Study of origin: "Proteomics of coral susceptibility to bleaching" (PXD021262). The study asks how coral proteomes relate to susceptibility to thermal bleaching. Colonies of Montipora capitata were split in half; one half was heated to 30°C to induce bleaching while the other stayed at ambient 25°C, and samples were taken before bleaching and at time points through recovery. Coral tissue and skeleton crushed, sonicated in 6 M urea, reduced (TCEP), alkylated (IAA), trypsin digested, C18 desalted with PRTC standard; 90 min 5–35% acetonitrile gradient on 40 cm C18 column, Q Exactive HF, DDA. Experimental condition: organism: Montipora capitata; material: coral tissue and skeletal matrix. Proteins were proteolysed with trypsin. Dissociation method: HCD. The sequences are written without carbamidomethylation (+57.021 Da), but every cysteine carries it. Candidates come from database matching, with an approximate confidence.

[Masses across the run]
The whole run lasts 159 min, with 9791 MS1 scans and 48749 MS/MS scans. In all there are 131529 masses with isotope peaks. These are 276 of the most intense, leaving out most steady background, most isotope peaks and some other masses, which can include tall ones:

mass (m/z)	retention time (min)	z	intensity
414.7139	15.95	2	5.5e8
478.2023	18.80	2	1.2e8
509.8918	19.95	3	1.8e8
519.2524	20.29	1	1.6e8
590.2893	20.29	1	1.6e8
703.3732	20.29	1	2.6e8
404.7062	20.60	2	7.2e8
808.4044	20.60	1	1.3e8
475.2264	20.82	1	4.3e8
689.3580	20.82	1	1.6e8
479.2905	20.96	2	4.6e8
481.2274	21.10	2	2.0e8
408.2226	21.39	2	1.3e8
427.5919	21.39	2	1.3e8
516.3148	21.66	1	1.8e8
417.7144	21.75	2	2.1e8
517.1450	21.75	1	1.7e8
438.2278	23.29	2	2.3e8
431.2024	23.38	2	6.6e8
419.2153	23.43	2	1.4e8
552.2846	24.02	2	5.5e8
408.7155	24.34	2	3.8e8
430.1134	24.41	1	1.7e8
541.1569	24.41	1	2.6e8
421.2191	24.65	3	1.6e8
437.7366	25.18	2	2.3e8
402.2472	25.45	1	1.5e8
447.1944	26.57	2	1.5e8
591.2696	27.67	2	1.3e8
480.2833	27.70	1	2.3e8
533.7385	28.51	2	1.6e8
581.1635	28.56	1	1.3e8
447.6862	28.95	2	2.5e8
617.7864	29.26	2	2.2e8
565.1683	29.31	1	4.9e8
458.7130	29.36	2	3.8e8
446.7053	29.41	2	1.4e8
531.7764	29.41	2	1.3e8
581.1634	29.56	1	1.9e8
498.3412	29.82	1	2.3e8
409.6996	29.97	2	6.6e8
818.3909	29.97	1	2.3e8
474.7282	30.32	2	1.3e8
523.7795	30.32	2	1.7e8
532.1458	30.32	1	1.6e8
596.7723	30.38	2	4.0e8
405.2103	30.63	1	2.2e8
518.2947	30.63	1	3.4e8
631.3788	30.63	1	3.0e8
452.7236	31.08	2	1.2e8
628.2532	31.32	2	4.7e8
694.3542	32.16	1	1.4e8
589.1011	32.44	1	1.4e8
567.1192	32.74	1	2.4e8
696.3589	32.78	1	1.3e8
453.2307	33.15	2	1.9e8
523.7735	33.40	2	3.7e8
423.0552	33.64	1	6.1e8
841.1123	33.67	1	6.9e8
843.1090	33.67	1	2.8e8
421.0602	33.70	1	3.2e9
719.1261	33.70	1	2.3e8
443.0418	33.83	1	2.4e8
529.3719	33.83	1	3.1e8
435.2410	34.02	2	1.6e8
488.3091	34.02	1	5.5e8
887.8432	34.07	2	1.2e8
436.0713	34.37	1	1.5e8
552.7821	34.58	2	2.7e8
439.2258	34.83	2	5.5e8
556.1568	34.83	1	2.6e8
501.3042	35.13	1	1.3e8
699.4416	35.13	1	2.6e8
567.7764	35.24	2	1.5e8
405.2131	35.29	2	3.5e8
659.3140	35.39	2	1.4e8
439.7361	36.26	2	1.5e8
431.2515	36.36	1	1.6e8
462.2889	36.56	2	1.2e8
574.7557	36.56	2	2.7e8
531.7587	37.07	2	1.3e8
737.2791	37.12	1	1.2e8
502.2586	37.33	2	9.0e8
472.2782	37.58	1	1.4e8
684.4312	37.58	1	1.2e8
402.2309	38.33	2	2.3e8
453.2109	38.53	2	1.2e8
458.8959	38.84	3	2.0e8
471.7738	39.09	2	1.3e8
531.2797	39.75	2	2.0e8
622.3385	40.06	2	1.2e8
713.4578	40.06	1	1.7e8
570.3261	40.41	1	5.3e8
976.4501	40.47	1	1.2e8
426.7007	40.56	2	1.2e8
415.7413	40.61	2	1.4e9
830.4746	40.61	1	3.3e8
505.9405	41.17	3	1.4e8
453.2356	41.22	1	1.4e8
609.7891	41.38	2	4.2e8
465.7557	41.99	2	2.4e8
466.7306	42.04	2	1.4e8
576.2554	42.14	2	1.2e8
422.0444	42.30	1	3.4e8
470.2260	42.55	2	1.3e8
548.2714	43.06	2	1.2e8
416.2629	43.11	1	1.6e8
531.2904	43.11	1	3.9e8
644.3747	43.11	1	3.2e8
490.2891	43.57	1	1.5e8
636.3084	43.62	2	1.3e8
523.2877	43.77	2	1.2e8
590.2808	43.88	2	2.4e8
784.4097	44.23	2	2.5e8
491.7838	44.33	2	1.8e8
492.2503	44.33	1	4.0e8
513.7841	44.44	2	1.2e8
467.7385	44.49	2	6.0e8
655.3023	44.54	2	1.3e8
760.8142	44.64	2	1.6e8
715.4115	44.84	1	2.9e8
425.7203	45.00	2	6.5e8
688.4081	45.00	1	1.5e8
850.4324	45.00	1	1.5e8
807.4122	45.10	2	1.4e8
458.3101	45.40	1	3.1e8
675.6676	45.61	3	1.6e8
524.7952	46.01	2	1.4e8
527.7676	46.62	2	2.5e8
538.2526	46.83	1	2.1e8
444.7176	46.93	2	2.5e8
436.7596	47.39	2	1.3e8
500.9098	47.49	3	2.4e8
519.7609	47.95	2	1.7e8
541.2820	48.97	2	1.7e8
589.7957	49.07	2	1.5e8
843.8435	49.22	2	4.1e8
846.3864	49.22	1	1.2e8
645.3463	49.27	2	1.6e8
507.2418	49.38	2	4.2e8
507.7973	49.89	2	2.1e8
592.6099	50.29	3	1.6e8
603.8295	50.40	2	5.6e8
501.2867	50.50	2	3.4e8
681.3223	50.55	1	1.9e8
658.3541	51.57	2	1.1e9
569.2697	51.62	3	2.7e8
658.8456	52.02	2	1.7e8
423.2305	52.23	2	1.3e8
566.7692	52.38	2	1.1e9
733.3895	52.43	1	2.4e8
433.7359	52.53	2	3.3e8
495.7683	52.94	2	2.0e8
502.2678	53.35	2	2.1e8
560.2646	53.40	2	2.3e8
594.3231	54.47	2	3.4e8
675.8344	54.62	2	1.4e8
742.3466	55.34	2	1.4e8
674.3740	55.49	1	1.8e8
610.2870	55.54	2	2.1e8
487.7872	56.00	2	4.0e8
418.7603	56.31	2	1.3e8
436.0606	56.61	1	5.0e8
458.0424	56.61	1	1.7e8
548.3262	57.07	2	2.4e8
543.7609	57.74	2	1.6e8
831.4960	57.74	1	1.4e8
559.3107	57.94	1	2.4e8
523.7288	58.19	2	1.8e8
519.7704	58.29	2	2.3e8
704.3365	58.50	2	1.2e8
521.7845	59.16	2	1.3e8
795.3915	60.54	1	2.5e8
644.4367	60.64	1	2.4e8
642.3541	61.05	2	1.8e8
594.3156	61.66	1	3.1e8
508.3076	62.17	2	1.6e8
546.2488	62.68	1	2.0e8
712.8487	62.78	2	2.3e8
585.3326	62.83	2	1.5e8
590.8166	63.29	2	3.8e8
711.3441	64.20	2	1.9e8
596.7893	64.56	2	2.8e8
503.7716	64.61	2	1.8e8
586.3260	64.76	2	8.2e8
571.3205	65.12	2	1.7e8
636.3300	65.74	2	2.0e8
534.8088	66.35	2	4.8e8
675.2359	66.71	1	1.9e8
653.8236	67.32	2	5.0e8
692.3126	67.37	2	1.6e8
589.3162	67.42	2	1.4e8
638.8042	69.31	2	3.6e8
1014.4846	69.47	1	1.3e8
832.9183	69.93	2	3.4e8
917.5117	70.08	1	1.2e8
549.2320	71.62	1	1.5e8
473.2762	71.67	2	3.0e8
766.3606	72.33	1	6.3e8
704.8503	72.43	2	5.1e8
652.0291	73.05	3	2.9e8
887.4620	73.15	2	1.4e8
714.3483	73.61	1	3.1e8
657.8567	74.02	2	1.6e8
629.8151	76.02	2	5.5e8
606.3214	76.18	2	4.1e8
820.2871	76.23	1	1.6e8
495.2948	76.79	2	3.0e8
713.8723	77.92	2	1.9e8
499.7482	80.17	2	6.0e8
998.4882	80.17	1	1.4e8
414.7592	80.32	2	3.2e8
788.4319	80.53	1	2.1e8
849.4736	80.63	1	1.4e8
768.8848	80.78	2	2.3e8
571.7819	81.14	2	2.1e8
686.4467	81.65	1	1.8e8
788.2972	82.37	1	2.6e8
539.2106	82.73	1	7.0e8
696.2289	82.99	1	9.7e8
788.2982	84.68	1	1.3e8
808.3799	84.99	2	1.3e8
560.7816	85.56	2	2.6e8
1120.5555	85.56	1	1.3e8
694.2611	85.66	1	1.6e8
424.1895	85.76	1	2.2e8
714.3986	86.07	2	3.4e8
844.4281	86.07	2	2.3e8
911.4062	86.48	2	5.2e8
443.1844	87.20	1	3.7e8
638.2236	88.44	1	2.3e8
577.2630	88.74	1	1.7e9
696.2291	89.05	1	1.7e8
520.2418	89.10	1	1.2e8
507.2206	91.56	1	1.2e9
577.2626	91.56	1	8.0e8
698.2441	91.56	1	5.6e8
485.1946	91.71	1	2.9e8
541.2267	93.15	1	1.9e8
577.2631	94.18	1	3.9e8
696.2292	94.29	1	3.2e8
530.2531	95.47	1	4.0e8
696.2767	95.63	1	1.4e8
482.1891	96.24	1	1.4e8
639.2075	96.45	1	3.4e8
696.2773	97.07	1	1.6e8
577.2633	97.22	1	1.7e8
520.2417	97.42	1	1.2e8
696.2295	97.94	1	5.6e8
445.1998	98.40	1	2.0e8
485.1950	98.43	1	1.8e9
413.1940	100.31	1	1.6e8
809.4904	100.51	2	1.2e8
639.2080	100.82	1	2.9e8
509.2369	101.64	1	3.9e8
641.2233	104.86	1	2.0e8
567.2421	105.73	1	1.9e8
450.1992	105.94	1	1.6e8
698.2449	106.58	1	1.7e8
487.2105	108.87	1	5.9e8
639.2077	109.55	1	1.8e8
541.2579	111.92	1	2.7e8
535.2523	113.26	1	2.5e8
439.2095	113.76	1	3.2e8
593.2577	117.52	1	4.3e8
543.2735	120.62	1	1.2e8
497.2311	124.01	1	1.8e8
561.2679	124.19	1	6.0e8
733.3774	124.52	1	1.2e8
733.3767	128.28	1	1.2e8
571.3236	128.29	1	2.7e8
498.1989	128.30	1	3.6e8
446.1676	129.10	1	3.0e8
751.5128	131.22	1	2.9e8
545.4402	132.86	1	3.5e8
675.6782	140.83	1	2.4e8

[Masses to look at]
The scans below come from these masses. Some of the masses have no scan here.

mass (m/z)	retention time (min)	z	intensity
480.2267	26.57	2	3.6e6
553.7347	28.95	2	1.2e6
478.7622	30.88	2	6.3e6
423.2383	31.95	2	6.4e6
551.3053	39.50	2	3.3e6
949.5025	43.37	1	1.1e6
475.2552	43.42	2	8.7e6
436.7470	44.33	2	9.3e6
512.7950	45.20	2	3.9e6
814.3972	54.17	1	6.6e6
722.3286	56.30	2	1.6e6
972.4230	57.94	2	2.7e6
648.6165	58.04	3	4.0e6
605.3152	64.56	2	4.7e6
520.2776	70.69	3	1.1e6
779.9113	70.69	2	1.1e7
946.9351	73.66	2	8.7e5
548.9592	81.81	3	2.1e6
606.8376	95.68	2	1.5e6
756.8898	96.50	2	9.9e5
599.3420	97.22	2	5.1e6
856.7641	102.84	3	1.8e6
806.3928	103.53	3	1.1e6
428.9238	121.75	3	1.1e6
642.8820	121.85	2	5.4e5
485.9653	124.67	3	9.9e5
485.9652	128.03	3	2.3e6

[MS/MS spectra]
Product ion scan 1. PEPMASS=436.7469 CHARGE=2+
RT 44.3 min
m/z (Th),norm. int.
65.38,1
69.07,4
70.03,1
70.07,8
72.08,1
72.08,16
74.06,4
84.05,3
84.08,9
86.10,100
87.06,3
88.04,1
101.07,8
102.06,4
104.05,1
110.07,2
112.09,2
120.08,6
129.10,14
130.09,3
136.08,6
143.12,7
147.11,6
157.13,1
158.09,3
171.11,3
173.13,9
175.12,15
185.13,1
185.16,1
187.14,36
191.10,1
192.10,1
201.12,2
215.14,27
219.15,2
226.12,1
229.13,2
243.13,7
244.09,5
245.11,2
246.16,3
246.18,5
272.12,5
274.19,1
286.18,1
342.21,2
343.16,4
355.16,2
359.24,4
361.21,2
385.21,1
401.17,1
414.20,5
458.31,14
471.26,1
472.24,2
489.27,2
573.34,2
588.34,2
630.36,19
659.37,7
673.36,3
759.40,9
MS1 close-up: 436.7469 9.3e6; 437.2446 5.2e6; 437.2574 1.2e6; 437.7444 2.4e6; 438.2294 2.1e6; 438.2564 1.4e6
What each peak is: 72.08 [V immonium], 84.05 [E-H2O immonium], 86.10 [L/I immonium], 88.04 [D immonium], 102.06 [E immonium], 112.09 [R-NH3 immonium], 157.13 [internal-IA-CO], 158.09 [y1-NH3], 175.12 [y1], 185.13 [internal-IA], 215.14 [a2], 229.13 [y2-NH3], 243.13 [b2], 246.16 [y2], 272.12 [internal-GDV], 342.21 [y3-NH3], 359.24 [y3], 385.21 [internal-GDVI], 401.17 [internal-EGDV], 458.31 [y4], 573.34 [y5], 630.36 [y6], 759.40 [y7]
Putative peptide: IEGDVIAR (prob. 99%)

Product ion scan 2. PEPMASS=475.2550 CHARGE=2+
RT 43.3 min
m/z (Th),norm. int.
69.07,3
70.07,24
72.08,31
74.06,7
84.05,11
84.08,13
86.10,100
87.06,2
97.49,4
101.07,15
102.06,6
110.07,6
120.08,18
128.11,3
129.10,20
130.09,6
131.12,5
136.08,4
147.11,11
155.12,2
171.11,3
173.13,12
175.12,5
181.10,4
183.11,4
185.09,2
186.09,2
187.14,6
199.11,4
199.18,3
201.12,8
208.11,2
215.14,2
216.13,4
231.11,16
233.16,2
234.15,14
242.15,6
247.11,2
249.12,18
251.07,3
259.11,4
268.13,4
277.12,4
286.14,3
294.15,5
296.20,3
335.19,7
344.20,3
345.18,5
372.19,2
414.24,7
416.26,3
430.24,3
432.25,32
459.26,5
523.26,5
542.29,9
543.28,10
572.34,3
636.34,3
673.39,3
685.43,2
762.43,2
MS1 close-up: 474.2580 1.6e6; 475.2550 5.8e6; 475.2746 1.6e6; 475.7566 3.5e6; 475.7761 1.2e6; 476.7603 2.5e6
What each peak is: 70.07 [P immonium], 74.06 [T immonium], 84.05 [E-H2O immonium], 84.08 [K-NH3 immonium], 86.10 [L/I immonium], 101.07 [Q immonium], 102.06 [a1], 120.08 [F immonium], 129.10 [y1-H2O], 130.09 [y1-NH3], 147.11 [y1], 171.11 [internal-PT-CO], 181.10 [internal-PT-H2O], 199.11 [internal-PT], 216.13 [y2-H2O], 234.15 [y2], 242.15 [internal-IQ], 249.12 [a2], 259.11 [b2-H2O], 268.13 [internal-PTS-H2O], 277.12 [b2], 286.14 [internal-PTS], 335.19 [y3], 372.19 [b3-H2O], 414.24 [y4-H2O], 432.25 [y4], 542.29 [y5-H2O], 543.28 [y5-NH3], 673.39 [y6]
Putative peptide: EFIQPTSK (prob. 85%)

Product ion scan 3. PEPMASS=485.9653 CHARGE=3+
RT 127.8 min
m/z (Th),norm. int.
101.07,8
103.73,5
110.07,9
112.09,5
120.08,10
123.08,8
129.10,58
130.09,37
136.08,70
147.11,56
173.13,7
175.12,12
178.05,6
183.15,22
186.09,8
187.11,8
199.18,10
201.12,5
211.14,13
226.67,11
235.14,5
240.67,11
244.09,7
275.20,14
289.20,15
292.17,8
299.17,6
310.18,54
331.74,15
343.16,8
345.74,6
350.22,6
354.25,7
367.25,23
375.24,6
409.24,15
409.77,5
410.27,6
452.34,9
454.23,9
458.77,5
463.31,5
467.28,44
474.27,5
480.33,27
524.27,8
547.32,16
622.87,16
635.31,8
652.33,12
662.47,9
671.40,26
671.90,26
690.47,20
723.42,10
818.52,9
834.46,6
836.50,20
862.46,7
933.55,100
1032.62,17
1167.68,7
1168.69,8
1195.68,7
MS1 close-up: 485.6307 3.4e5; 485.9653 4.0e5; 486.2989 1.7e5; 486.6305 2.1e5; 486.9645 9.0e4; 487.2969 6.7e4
What each peak is: 101.07 [Q immonium], 112.09 [R-NH3 immonium], 129.10 [y1-H2O], 130.09 [y1-NH3], 136.08 [Y immonium], 147.11 [y1], 175.12 [b3-H2O^2], 183.15 [a2], 211.14 [b2], 240.67 [b4^2], 244.09 [internal-QD], 292.17 [y2-H2O], 310.18 [y2], 343.16 [internal-QDV], 345.74 [b6^2], 350.22 [b3-NH3], 367.25 [b3], 409.24 [y3], 452.34 [a4], 454.23 [internal-PLQD], 463.31 [b4-NH3], 480.33 [b4], 524.27 [y4], 622.87 [y10^2], 635.31 [y5-NH3], 652.33 [y5], 662.47 [a6], 690.47 [b6], 862.46 [y7]
Putative peptide: PLRLLPLQDVYK as its M+1 isotope (prob. 90%)

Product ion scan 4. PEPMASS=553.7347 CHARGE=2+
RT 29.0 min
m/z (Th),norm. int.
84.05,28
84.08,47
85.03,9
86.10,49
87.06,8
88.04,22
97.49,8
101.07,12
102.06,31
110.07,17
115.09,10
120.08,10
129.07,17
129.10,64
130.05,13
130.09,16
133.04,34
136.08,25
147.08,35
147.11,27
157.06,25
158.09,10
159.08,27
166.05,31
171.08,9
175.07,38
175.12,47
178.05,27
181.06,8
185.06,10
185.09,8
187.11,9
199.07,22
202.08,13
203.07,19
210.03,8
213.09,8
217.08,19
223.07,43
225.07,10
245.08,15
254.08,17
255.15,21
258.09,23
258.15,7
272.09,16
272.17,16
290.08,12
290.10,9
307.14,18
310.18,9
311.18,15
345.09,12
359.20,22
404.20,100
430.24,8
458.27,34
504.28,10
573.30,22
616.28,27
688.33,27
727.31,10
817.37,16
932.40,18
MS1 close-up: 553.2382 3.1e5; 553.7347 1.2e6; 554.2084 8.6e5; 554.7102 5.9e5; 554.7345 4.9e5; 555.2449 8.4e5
What each peak is: 84.05 [E-H2O immonium], 88.04 [D immonium], 102.06 [E immonium], 147.08 [a2], 157.06 [b2-H2O], 158.09 [y1-NH3], 175.07 [b2], 175.12 [y1], 255.15 [y2-NH3], 272.09 [b3-H2O], 272.17 [y2], 290.10 [b3], 359.20 [y3], 458.27 [y4], 573.30 [y5], 688.33 [y6], 817.37 [y7], 932.40 [y8]
Putative peptide: SSDEDDVSPR (prob. 99%)

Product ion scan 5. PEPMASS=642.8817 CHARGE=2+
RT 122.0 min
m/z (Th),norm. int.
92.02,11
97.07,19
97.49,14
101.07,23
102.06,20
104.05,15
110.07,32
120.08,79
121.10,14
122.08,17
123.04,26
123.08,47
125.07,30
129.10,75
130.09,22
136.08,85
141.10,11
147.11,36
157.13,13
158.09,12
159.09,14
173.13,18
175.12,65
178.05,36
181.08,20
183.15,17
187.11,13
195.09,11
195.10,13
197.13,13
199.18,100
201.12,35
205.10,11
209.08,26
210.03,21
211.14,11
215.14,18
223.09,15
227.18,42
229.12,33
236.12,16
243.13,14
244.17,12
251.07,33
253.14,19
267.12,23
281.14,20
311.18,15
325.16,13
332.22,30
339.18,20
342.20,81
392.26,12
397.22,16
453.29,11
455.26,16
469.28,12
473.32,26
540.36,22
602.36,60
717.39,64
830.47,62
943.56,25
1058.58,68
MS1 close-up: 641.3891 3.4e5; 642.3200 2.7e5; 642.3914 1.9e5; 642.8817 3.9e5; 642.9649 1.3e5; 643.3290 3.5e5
What each peak is: 102.06 [E immonium], 158.09 [y1-NH3], 175.12 [y1], 199.18 [a2], 227.18 [b2], 342.20 [b3], 473.32 [y4], 602.36 [y5], 717.39 [y6], 830.47 [y7], 943.56 [y8], 1058.58 [y9]
Putative peptide: LIDLLDEGLKR (prob. 99%)

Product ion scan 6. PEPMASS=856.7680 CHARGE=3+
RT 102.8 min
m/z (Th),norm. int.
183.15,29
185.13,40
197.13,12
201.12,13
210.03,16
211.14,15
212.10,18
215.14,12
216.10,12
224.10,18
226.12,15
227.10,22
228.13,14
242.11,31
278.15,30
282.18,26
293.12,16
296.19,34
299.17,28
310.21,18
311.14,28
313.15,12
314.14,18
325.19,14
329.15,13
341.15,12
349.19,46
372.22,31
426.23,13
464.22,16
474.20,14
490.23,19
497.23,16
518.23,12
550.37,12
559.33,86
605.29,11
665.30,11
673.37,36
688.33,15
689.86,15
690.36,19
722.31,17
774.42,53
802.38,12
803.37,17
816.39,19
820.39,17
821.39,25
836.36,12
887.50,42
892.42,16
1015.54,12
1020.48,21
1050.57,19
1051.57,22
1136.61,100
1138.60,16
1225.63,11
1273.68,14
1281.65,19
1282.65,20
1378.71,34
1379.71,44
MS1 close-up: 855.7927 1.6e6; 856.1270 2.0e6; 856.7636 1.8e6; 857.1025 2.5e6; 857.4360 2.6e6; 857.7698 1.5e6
What each peak is: 185.13 [b2], 224.10 [internal-PGS-H2O], 226.12 [internal-APG], 228.13 [internal-GVA], 242.11 [internal-PGS], 278.15 [y2], 282.18 [internal-PIA], 299.17 [b3], 313.15 [internal-TNP], 314.14 [internal-PES], 325.19 [internal-INP], 329.15 [internal-PGSS], 341.15 [internal-NPE], 349.19 [y3], 426.23 [internal-LTNP], 518.23 [internal-PESGF], 559.33 [y5], 605.29 [internal-PGSSYL], 665.30 [internal-PESGFF], 673.37 [y6], 689.86 [y13^2], 690.36 [y13^2 M+1], 774.42 [y7], 816.39 [b8], 887.50 [y8], 1020.48 [b10], 1050.57 [y9], 1051.57 [y9 M+1], 1281.65 [y12], 1282.65 [y12 M+1], 1378.71 [y13], 1379.71 [y13 M+1]
Putative peptide: AINPESGFFGVAPGSSYLTNPIAMK (prob. 99%)

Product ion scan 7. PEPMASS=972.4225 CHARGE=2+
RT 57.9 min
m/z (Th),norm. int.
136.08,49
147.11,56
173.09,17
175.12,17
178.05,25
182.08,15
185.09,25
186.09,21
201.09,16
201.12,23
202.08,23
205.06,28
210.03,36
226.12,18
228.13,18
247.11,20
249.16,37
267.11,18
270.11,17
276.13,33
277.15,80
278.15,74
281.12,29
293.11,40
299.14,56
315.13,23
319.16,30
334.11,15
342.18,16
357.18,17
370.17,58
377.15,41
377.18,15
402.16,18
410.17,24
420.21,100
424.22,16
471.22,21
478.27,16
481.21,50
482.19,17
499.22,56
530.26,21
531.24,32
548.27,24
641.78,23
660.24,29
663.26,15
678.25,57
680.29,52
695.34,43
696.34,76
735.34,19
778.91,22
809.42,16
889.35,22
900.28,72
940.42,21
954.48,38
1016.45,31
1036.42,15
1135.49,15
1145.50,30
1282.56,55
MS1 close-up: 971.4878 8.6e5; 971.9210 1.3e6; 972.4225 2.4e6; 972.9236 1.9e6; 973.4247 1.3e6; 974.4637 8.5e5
What each peak is: 136.08 [Y immonium], 147.11 [y1], 205.06 [b2], 270.11 [b3-CH4SO], 278.15 [y2], 334.11 [b3], 478.27 [y4], 641.78 [y10^2], 735.34 [b8-CH4SO], 940.42 [prec-CH4SO^2], 1016.45 [y8], 1145.50 [y9], 1282.56 [y10]
Putative peptide: GM(+15.99)ESAGIHETCYNSIMK (prob. 98%)

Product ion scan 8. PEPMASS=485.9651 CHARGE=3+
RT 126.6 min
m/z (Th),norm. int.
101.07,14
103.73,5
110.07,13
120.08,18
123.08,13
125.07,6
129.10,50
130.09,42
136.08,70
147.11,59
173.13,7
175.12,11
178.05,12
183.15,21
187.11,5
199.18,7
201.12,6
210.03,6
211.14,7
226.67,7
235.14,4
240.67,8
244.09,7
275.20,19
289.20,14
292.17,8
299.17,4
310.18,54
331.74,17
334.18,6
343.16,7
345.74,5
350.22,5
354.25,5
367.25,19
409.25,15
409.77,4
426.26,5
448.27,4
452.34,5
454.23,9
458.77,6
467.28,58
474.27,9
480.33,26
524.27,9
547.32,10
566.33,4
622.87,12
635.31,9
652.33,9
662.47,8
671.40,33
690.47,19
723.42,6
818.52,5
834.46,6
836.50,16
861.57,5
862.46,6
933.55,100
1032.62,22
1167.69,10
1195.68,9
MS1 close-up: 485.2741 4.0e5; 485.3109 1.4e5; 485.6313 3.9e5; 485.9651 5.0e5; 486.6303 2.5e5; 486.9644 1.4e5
What each peak is: 101.07 [Q immonium], 129.10 [y1-H2O], 130.09 [y1-NH3], 136.08 [Y immonium], 147.11 [y1], 175.12 [b3-H2O^2], 183.15 [a2], 211.14 [b2], 240.67 [b4^2], 244.09 [internal-QD], 292.17 [y2-H2O], 310.18 [y2], 343.16 [internal-QDV], 345.74 [b6^2], 350.22 [b3-NH3], 367.25 [b3], 409.25 [y3], 452.34 [a4], 454.23 [internal-PLQD], 480.33 [b4], 524.27 [y4], 622.87 [y10^2], 635.31 [y5-NH3], 652.33 [y5], 662.47 [a6], 690.47 [b6], 862.46 [y7]
Putative peptide: PLRLLPLQDVYK as its M+1 isotope (prob. 90%)

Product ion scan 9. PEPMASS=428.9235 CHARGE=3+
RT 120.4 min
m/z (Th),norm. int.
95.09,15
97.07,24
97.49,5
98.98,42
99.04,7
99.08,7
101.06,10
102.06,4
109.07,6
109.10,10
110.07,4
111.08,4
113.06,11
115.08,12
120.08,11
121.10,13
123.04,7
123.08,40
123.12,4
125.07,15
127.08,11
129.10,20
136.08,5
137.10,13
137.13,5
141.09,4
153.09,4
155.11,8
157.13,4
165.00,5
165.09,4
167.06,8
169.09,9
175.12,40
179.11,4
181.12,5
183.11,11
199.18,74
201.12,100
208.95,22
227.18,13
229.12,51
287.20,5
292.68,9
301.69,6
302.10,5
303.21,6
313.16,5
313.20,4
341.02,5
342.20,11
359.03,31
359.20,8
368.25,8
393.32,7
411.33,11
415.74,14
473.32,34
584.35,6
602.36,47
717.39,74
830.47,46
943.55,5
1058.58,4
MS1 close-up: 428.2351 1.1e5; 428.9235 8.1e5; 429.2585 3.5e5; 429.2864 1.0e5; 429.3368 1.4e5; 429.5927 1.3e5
Same neutral mass as scan 5, at another charge, but 2 min earlier. Shared peaks include that scan's b3, y1, y4, y5, y6, y7, y8 and y9.
What each peak is: 102.06 [E immonium], 175.12 [y1], 199.18 [a2], 227.18 [b2], 292.68 [y5-H2O^2], 301.69 [y5^2], 302.10 [internal-DEG], 303.21 [y2], 342.20 [b3], 359.20 [y6^2], 415.74 [y7^2], 473.32 [y4], 584.35 [y5-H2O], 602.36 [y5], 717.39 [y6], 830.47 [y7], 943.55 [y8], 1058.58 [y9]
Putative peptide: LIDLLDEGLKR (prob. 99%)

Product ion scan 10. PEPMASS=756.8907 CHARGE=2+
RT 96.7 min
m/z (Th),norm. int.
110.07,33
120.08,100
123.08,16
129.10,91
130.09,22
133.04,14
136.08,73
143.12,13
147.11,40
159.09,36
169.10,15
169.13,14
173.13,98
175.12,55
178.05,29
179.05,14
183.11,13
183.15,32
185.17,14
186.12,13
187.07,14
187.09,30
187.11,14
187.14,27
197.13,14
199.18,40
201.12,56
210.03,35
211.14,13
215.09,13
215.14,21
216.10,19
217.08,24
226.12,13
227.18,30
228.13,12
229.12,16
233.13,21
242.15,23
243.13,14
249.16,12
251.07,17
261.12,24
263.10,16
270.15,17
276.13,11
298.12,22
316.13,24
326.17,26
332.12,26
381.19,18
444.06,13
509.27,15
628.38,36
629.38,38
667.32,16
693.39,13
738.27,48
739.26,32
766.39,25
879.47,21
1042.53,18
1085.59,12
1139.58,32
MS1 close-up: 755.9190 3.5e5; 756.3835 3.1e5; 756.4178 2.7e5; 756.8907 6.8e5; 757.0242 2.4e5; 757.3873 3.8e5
What each peak is: 120.08 [F immonium], 129.10 [y1-H2O], 130.09 [y1-NH3], 147.11 [y1], 173.13 [a2], 183.11 [b2-H2O], 201.12 [b2], 270.15 [b3-H2O], 509.27 [y4], 693.39 [y6]
Putative peptide: SLSEFQQALNTFK (prob. 55%)

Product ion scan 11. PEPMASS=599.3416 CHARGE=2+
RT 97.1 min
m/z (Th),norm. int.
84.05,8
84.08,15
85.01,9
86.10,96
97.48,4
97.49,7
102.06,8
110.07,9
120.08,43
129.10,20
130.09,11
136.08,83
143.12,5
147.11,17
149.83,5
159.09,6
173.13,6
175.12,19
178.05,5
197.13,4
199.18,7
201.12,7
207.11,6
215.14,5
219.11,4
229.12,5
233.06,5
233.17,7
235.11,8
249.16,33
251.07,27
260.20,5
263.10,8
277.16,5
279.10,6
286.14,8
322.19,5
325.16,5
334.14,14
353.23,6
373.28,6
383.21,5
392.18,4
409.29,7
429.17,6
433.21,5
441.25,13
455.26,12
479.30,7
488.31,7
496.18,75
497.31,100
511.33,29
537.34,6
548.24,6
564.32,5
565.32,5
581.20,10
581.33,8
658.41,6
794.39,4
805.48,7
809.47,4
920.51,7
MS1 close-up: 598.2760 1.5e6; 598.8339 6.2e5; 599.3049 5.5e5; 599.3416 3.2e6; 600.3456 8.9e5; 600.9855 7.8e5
What each peak is: 84.08 [K-NH3 immonium], 86.10 [L/I immonium], 120.08 [F immonium], 129.10 [y1-H2O], 130.09 [y1-NH3], 136.08 [Y immonium], 147.11 [y1], 249.16 [a2], 260.20 [y2], 277.16 [b2], 286.14 [internal-AVD], 334.14 [internal-DFA], 373.28 [y3], 392.18 [b3], 433.21 [internal-DFAV], 488.31 [y4], 658.41 [y6], 805.48 [y7], 920.51 [y8]
Putative peptide: LYDFAVDLIK as its M+1 isotope (prob. 80%)

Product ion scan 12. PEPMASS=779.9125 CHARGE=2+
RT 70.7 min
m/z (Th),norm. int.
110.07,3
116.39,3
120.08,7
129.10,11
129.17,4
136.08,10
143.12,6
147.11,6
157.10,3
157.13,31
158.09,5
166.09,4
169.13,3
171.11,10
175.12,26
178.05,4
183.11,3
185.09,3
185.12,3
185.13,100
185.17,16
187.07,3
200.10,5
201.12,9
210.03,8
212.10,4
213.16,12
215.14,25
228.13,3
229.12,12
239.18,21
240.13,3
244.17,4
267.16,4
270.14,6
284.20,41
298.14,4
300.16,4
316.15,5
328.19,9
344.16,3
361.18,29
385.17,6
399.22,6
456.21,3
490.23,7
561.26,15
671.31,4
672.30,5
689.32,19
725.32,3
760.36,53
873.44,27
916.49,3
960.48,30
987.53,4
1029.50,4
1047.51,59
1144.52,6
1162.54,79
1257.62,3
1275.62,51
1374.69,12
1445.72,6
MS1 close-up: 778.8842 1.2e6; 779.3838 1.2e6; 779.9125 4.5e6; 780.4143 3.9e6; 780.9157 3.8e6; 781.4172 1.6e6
What each peak is: 143.12 [internal-AV-CO], 157.13 [a2], 158.09 [y1-NH3], 171.11 [internal-AV], 175.12 [y1], 183.11 [internal-SL-H2O], 185.13 [b2], 185.17 [internal-VL-CO], 187.07 [internal-EG], 200.10 [internal-AQ], 201.12 [internal-SL], 213.16 [internal-VL], 229.12 [internal-LD], 284.20 [b3], 298.14 [internal-LDS-H2O], 316.15 [internal-LDS], 328.19 [internal-VLD], 344.16 [y3-NH3], 361.18 [y3], 399.22 [internal-AVLD], 490.23 [y4], 561.26 [y5], 671.31 [y6-H2O], 672.30 [y6-NH3], 689.32 [y6], 760.36 [y7], 873.44 [y8], 960.48 [y9], 1029.50 [y10-H2O], 1047.51 [y10], 1144.52 [y11-H2O], 1162.54 [y11], 1257.62 [y12-H2O], 1275.62 [y12], 1374.69 [y13], 1445.72 [y14]
Putative peptide: IAVLDSSLAQAEGER (prob. 99%)

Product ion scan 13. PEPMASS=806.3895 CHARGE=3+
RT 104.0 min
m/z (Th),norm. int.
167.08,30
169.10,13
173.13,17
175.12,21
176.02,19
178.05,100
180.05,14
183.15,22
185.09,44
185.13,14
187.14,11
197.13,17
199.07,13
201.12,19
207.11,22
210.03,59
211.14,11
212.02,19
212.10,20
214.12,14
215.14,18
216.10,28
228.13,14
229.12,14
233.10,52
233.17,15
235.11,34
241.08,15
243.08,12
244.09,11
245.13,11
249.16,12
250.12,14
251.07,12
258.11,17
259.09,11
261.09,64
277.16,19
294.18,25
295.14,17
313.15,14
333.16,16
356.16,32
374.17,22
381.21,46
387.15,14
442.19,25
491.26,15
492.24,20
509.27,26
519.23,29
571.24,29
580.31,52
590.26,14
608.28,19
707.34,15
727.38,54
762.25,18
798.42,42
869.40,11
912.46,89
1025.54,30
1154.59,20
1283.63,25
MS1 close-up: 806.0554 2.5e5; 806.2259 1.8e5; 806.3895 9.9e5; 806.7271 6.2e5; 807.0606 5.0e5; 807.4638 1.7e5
What each peak is: 167.08 [internal-PS-H2O], 185.09 [internal-PS], 185.13 [internal-AL], 207.11 [internal-YA-CO], 212.10 [internal-NP], 216.10 [internal-SQ], 228.13 [internal-LN], 233.10 [a2], 235.11 [internal-YA], 243.08 [b2-H2O], 244.09 [internal-QD], 245.13 [internal-ML], 261.09 [b2], 277.16 [y2-NH3], 294.18 [y2], 295.14 [internal-PSQ-H2O], 313.15 [internal-PSQ], 333.16 [internal-NAF], 356.16 [b3-H2O], 374.17 [b3], 381.21 [y3], 491.26 [y4-H2O], 492.24 [y4-NH3], 509.27 [y4], 519.23 [b4-H2O], 580.31 [y5], 590.26 [b5-H2O], 608.28 [b5], 727.38 [y6], 798.42 [y7], 912.46 [y8], 1025.54 [y9], 1154.59 [y10]
Putative peptide: EMLYALNPSQDEINAFAQSFK as its M+1 isotope (prob. 85%); alternatively EMLYALN(+0.98)PSQDEINAFAQSFK (prob. 10%)
Either deamidation, or the instrument picked a heavier isotope.

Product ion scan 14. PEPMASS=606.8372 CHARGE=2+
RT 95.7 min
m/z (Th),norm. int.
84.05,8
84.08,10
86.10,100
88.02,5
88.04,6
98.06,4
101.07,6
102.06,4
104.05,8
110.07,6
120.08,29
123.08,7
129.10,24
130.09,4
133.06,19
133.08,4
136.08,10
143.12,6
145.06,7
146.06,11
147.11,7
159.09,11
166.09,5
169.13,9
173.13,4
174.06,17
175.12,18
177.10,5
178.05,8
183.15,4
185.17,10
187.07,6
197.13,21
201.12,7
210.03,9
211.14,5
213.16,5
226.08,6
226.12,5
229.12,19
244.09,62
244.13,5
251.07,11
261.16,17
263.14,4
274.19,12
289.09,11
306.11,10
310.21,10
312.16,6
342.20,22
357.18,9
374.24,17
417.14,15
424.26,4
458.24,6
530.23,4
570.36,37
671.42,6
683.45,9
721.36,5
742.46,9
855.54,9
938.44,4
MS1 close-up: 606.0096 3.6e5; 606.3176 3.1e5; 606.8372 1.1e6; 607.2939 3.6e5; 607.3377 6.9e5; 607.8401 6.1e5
What each peak is: 84.05 [Q-NH3 immonium], 84.08 [K-NH3 immonium], 86.10 [L/I immonium], 88.04 [D immonium], 101.07 [Q immonium], 104.05 [M immonium], 129.10 [y1-H2O], 130.09 [y1-NH3], 146.06 [a1], 147.11 [y1], 174.06 [b1], 244.13 [y2-NH3], 261.16 [y2], 289.09 [b2], 310.21 [internal-IPV], 357.18 [internal-DQL], 374.24 [y3], 417.14 [b3], 424.26 [internal-PVIN], 530.23 [b4], 570.36 [y5], 683.45 [y6]
Putative peptide: (+42.01)-MDQLIPVINK (prob. 99%)

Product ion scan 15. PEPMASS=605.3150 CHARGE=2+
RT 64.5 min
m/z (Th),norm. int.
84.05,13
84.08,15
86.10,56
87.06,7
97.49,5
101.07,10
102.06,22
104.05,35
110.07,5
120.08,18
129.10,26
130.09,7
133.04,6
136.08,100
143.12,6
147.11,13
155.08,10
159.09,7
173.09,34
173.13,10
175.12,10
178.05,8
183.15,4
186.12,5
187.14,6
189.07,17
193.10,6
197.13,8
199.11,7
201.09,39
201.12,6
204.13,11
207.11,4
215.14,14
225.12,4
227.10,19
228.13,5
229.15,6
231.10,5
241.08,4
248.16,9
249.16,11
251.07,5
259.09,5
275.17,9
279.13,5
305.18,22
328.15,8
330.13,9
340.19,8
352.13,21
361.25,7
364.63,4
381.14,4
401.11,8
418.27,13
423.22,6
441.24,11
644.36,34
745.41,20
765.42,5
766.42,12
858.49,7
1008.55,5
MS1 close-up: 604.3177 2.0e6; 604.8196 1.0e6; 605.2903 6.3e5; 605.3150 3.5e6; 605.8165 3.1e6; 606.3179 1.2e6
What each peak is: 84.05 [E-H2O immonium], 84.08 [K-NH3 immonium], 86.10 [L/I immonium], 102.06 [E immonium], 104.05 [M immonium], 129.10 [y1-H2O], 130.09 [y1-NH3], 136.08 [Y immonium], 147.11 [y1], 186.12 [y2-H2O], 187.14 [internal-IT-CO], 189.07 [b2], 197.13 [internal-IT-H2O], 199.11 [internal-TP], 204.13 [y2], 215.14 [internal-IT], 227.10 [internal-PE], 305.18 [y3], 328.15 [internal-TPE], 340.19 [internal-PEI], 352.13 [b3], 418.27 [y4], 441.24 [internal-ITPE], 644.36 [y6], 745.41 [y7], 858.49 [y8]
Putative peptide: MGYITPEITGK (prob. 99%)

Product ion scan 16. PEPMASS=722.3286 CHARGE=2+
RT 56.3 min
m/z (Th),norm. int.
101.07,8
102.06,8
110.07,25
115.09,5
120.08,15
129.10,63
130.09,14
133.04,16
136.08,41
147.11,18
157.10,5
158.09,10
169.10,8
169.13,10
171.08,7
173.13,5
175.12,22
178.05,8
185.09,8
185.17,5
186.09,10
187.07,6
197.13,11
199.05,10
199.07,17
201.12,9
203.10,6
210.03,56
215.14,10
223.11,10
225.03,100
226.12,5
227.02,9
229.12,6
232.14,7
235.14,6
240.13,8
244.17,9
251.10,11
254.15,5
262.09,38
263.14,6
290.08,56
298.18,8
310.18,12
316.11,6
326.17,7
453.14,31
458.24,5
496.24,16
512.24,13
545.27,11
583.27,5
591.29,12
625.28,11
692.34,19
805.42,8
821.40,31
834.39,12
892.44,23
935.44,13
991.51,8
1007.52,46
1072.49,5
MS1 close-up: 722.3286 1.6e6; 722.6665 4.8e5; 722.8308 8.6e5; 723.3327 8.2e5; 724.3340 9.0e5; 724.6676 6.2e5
What each peak is: 102.06 [E immonium], 129.10 [y1-H2O], 130.09 [y1-NH3], 133.04 [a1], 136.08 [Y immonium], 147.11 [y1], 262.09 [a2], 290.08 [b2], 310.18 [y2], 316.11 [internal-EGE], 326.17 [internal-PVE], 453.14 [b3], 496.24 [y4], 512.24 [internal-PVEGE], 625.28 [y5], 821.40 [y7], 892.44 [y8], 991.51 [y9]
Putative peptide: CEYVAPVEGEYK (prob. 99%)

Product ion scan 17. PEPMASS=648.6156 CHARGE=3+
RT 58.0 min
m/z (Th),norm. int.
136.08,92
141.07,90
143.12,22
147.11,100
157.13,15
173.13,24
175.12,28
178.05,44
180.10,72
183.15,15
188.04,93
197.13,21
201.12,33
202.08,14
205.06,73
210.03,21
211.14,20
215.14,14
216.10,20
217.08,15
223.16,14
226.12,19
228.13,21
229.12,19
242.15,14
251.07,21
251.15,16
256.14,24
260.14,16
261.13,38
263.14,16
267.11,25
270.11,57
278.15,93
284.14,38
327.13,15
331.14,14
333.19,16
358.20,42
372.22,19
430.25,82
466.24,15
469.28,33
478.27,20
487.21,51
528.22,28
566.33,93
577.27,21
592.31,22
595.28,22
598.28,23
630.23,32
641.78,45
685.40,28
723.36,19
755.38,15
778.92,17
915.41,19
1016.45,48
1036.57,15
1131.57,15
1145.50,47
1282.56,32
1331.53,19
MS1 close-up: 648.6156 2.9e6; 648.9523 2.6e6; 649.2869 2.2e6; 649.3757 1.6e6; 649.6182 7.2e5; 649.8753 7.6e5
The same neutral mass as scan 7, in a different charge state and at about the same time. The peaks in common include scan 7's b2, y1, y2, y4, y8, y9, y10 and y10^2.
What each peak is: 136.08 [Y immonium], 141.07 [b2-CH4SO], 147.11 [y1], 205.06 [b2], 216.10 [internal-SAG], 242.15 [internal-AGI], 260.14 [y2-H2O], 261.13 [y2-NH3], 270.11 [b3-CH4SO], 278.15 [y2], 478.27 [y4], 592.31 [y5], 598.28 [b7-CH4SO], 641.78 [y10^2], 755.38 [y6], 915.41 [y7], 1016.45 [y8], 1145.50 [y9], 1282.56 [y10]
Putative peptide: GM(+15.99)ESAGIHETCYNSIMK (prob. 99%)

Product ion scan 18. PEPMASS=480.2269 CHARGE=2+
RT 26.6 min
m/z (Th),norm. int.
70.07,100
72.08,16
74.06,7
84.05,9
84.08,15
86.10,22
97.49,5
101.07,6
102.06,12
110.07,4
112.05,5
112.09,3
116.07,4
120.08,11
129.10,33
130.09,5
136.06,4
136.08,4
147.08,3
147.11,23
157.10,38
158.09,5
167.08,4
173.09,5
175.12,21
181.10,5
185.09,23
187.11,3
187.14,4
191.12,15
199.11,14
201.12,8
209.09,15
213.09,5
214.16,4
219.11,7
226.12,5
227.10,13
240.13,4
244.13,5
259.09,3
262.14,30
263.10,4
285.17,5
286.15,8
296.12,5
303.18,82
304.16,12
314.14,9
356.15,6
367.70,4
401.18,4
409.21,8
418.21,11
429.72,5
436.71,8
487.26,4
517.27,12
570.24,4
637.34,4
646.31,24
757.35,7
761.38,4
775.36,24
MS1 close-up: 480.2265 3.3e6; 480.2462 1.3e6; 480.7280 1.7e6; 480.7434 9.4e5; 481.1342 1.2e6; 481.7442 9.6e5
What each peak is: 70.07 [P immonium], 72.08 [V immonium], 84.05 [E-H2O immonium], 101.07 [Q immonium], 102.06 [E immonium], 112.09 [R-NH3 immonium], 157.10 [a2], 158.09 [y1-NH3], 167.08 [b2-H2O], 175.12 [y1], 185.09 [b2], 199.11 [internal-PE-CO], 209.09 [internal-PE-H2O], 227.10 [internal-PE], 259.09 [internal-EE], 285.17 [y2-H2O], 286.15 [y2-NH3], 296.12 [b3-H2O], 303.18 [y2], 314.14 [b3], 356.15 [internal-PEE], 401.18 [y3-NH3], 418.21 [y3], 436.71 [y7^2], 517.27 [y4], 570.24 [internal-PEEVD], 646.31 [y5], 757.35 [y6-H2O], 775.36 [y6]
Putative peptide: SPEEVDQR (prob. 99%)

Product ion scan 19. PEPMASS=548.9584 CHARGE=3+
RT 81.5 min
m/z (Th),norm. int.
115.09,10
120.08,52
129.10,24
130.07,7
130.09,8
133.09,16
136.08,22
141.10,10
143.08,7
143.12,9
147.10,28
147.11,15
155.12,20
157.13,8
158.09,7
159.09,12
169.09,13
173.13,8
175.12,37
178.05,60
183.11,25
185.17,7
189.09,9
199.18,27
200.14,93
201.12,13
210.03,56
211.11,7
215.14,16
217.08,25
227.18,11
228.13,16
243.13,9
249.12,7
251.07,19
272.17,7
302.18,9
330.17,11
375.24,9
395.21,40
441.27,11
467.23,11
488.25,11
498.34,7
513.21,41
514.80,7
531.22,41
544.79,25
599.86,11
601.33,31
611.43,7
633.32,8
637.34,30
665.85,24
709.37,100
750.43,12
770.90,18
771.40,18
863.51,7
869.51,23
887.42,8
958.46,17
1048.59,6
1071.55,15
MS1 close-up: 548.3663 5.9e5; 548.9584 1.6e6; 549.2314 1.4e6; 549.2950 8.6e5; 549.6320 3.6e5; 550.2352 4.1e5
What each peak is: 158.09 [y1-NH3], 175.12 [y1], 200.14 [a2], 211.11 [b2-NH3], 228.13 [b2], 330.17 [internal-LSE], 395.21 [y6^2], 488.25 [y8^2], 544.79 [y9^2], 601.33 [y10^2], 633.32 [y5], 665.85 [y11^2], 709.37 [y12^2], 887.42 [y7-NH3], 958.46 [y8-NH3], 1071.55 [y9-NH3]
Putative peptide: NLSEILADREE(+14.02)VSR (prob. 30%); alternatively NLSEILADRE(+14.02)EVSR (prob. 30%)
The site of the modification is ambiguous.

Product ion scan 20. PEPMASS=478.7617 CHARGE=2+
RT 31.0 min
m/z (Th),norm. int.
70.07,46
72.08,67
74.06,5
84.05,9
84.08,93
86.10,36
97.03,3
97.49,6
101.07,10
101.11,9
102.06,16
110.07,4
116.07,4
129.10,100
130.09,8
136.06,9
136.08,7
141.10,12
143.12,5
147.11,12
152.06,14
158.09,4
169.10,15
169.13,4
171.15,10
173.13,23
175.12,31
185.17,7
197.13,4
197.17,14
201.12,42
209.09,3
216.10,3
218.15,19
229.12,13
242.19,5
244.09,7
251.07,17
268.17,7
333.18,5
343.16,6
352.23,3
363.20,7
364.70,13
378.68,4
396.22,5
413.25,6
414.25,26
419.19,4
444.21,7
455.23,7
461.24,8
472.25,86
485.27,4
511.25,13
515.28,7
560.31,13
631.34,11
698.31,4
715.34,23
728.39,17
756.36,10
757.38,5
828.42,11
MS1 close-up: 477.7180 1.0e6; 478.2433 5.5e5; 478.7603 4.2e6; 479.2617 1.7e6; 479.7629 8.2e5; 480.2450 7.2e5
What each peak is: 70.07 [P immonium], 84.05 [E-H2O immonium], 84.08 [K-NH3 immonium], 86.10 [L/I immonium], 101.07 [Q immonium], 101.11 [a1], 102.06 [E immonium], 158.09 [y1-NH3], 175.12 [y1], 242.19 [b2], 352.23 [b3-H2O], 455.23 [y4-NH3], 472.25 [y4], 485.27 [b4], 698.31 [y6-NH3], 715.34 [y6], 828.42 [y7]
Putative peptide: KIQDPAER (prob. 95%)

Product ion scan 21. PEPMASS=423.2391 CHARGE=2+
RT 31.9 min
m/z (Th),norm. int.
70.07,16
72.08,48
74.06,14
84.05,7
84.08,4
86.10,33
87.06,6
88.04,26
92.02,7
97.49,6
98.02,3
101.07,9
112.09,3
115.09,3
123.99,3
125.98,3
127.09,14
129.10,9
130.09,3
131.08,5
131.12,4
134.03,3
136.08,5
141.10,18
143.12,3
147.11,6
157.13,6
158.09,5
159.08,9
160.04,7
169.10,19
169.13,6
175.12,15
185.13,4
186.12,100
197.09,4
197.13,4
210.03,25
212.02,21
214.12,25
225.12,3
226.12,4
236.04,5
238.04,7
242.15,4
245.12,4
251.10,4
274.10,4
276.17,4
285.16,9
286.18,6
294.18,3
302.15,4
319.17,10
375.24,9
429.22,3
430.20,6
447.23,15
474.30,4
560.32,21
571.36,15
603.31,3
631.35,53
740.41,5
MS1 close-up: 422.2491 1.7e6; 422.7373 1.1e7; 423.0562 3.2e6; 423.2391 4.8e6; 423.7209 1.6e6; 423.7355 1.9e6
What each peak is: 72.08 [V immonium], 84.05 [Q-NH3 immonium], 86.10 [L/I immonium], 87.06 [a1], 101.07 [Q immonium], 112.09 [R-NH3 immonium], 157.13 [internal-AL-CO], 158.09 [y1-NH3], 175.12 [y1], 185.13 [internal-AL], 186.12 [a2], 197.09 [b2-NH3], 214.12 [b2], 242.15 [internal-LQ], 245.12 [y2-NH3], 285.16 [b3], 302.15 [y3-NH3], 319.17 [y3], 429.22 [y4-H2O], 430.20 [y4-NH3], 447.23 [y4], 560.32 [y5], 631.35 [y6]
Putative peptide: NVALQGSR as its M+1 isotope (prob. 99%)

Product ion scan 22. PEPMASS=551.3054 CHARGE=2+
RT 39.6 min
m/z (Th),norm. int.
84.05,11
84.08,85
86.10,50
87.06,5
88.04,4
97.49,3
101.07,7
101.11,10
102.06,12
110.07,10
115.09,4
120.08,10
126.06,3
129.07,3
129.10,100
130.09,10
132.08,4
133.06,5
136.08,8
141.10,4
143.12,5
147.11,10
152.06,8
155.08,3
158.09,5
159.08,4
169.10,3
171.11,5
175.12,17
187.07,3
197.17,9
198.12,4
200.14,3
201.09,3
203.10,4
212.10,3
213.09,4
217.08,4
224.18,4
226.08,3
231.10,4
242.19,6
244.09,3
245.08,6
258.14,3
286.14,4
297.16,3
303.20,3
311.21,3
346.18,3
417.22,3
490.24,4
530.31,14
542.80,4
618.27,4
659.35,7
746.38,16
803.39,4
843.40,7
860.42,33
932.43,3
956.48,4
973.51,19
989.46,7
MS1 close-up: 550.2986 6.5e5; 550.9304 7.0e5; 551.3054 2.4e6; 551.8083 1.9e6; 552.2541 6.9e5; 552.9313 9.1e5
What each peak is: 84.05 [E-H2O immonium], 84.08 [K-NH3 immonium], 86.10 [L/I immonium], 87.06 [N immonium], 101.11 [a1], 102.06 [E immonium], 158.09 [y1-NH3], 175.12 [y1], 224.18 [b2-H2O], 242.19 [b2], 346.18 [y3], 417.22 [y4], 530.31 [y5], 542.80 [prec-NH3^2], 659.35 [y6], 746.38 [y7], 843.40 [y8-NH3], 860.42 [y8], 956.48 [y9-NH3], 973.51 [y9]
Putative peptide: KLNSELANGR (prob. 65%); alternatively KLNSEIANGR (prob. 35%)
The sequence fits with Ile and with Leu.

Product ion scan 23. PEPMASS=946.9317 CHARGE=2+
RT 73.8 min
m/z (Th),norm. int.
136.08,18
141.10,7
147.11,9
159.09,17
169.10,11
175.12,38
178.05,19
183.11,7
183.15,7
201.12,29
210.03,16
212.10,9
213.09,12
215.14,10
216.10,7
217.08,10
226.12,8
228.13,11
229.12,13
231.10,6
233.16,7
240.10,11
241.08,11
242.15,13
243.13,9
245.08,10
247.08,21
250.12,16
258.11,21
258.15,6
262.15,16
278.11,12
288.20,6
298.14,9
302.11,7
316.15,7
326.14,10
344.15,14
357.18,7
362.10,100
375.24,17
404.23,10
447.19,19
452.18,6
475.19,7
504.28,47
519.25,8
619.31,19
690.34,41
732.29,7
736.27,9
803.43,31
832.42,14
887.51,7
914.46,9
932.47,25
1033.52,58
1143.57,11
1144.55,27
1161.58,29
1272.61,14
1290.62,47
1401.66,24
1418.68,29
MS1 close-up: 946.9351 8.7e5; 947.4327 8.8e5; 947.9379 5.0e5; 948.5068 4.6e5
What each peak is: 175.12 [y1], 183.11 [internal-IS-H2O], 201.12 [internal-IS], 213.09 [internal-TE-H2O], 215.14 [internal-EL-CO], 217.08 [internal-DE-CO], 229.12 [internal-DI], 231.10 [internal-TE], 240.10 [internal-QE-H2O], 242.15 [internal-IQ], 243.13 [internal-EL], 245.08 [internal-DE], 247.08 [b2], 258.11 [internal-QE], 262.15 [y2], 344.15 [internal-DDI], 357.18 [internal-DIQ], 362.10 [b3], 375.24 [y3], 447.19 [a4], 475.19 [b4], 504.28 [y4], 619.31 [y5], 690.34 [y6], 732.29 [b6], 803.43 [y7], 914.46 [y8-H2O], 932.47 [y8], 1033.52 [y9], 1143.57 [y10-H2O], 1144.55 [y10-NH3], 1161.58 [y10], 1272.61 [y11-H2O], 1290.62 [y11], 1401.66 [y12-NH3], 1418.68 [y12]
Putative peptide: MDDIQEQTELADEISR (prob. 99%)

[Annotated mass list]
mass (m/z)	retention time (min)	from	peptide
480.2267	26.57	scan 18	SPEEVDQR
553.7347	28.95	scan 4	SSDEDDVSPR
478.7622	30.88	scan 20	KIQDPAER
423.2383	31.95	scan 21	NVALQGSR as its M+1 isotope
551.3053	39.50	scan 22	KLNSELANGR (I or L uncertain)
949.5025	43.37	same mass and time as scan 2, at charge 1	EFIQPTSK
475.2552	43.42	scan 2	EFIQPTSK
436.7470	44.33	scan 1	IEGDVIAR
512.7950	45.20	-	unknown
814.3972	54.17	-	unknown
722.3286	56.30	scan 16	CEYVAPVEGEYK
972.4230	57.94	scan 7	GM(+15.99)ESAGIHETCYNSIMK
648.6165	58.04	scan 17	GM(+15.99)ESAGIHETCYNSIMK
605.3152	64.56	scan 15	MGYITPEITGK
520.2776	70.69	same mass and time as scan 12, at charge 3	IAVLDSSLAQAEGER
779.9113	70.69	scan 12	IAVLDSSLAQAEGER
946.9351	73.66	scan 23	MDDIQEQTELADEISR
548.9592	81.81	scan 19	NLSEILADREE(+14.02)VSR (only a guess)
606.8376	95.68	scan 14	(+42.01)-MDQLIPVINK
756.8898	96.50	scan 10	SLSEFQQALNTFK (uncertain)
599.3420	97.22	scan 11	LYDFAVDLIK as its M+1 isotope (uncertain)
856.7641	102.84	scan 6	AINPESGFFGVAPGSSYLTNPIAMK
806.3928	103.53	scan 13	EMLYALNPSQDEINAFAQSFK as its M+1 isotope
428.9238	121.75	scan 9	LIDLLDEGLKR
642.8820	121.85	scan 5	LIDLLDEGLKR
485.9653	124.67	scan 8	PLRLLPLQDVYK as its M+1 isotope
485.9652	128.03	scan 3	PLRLLPLQDVYK as its M+1 isotope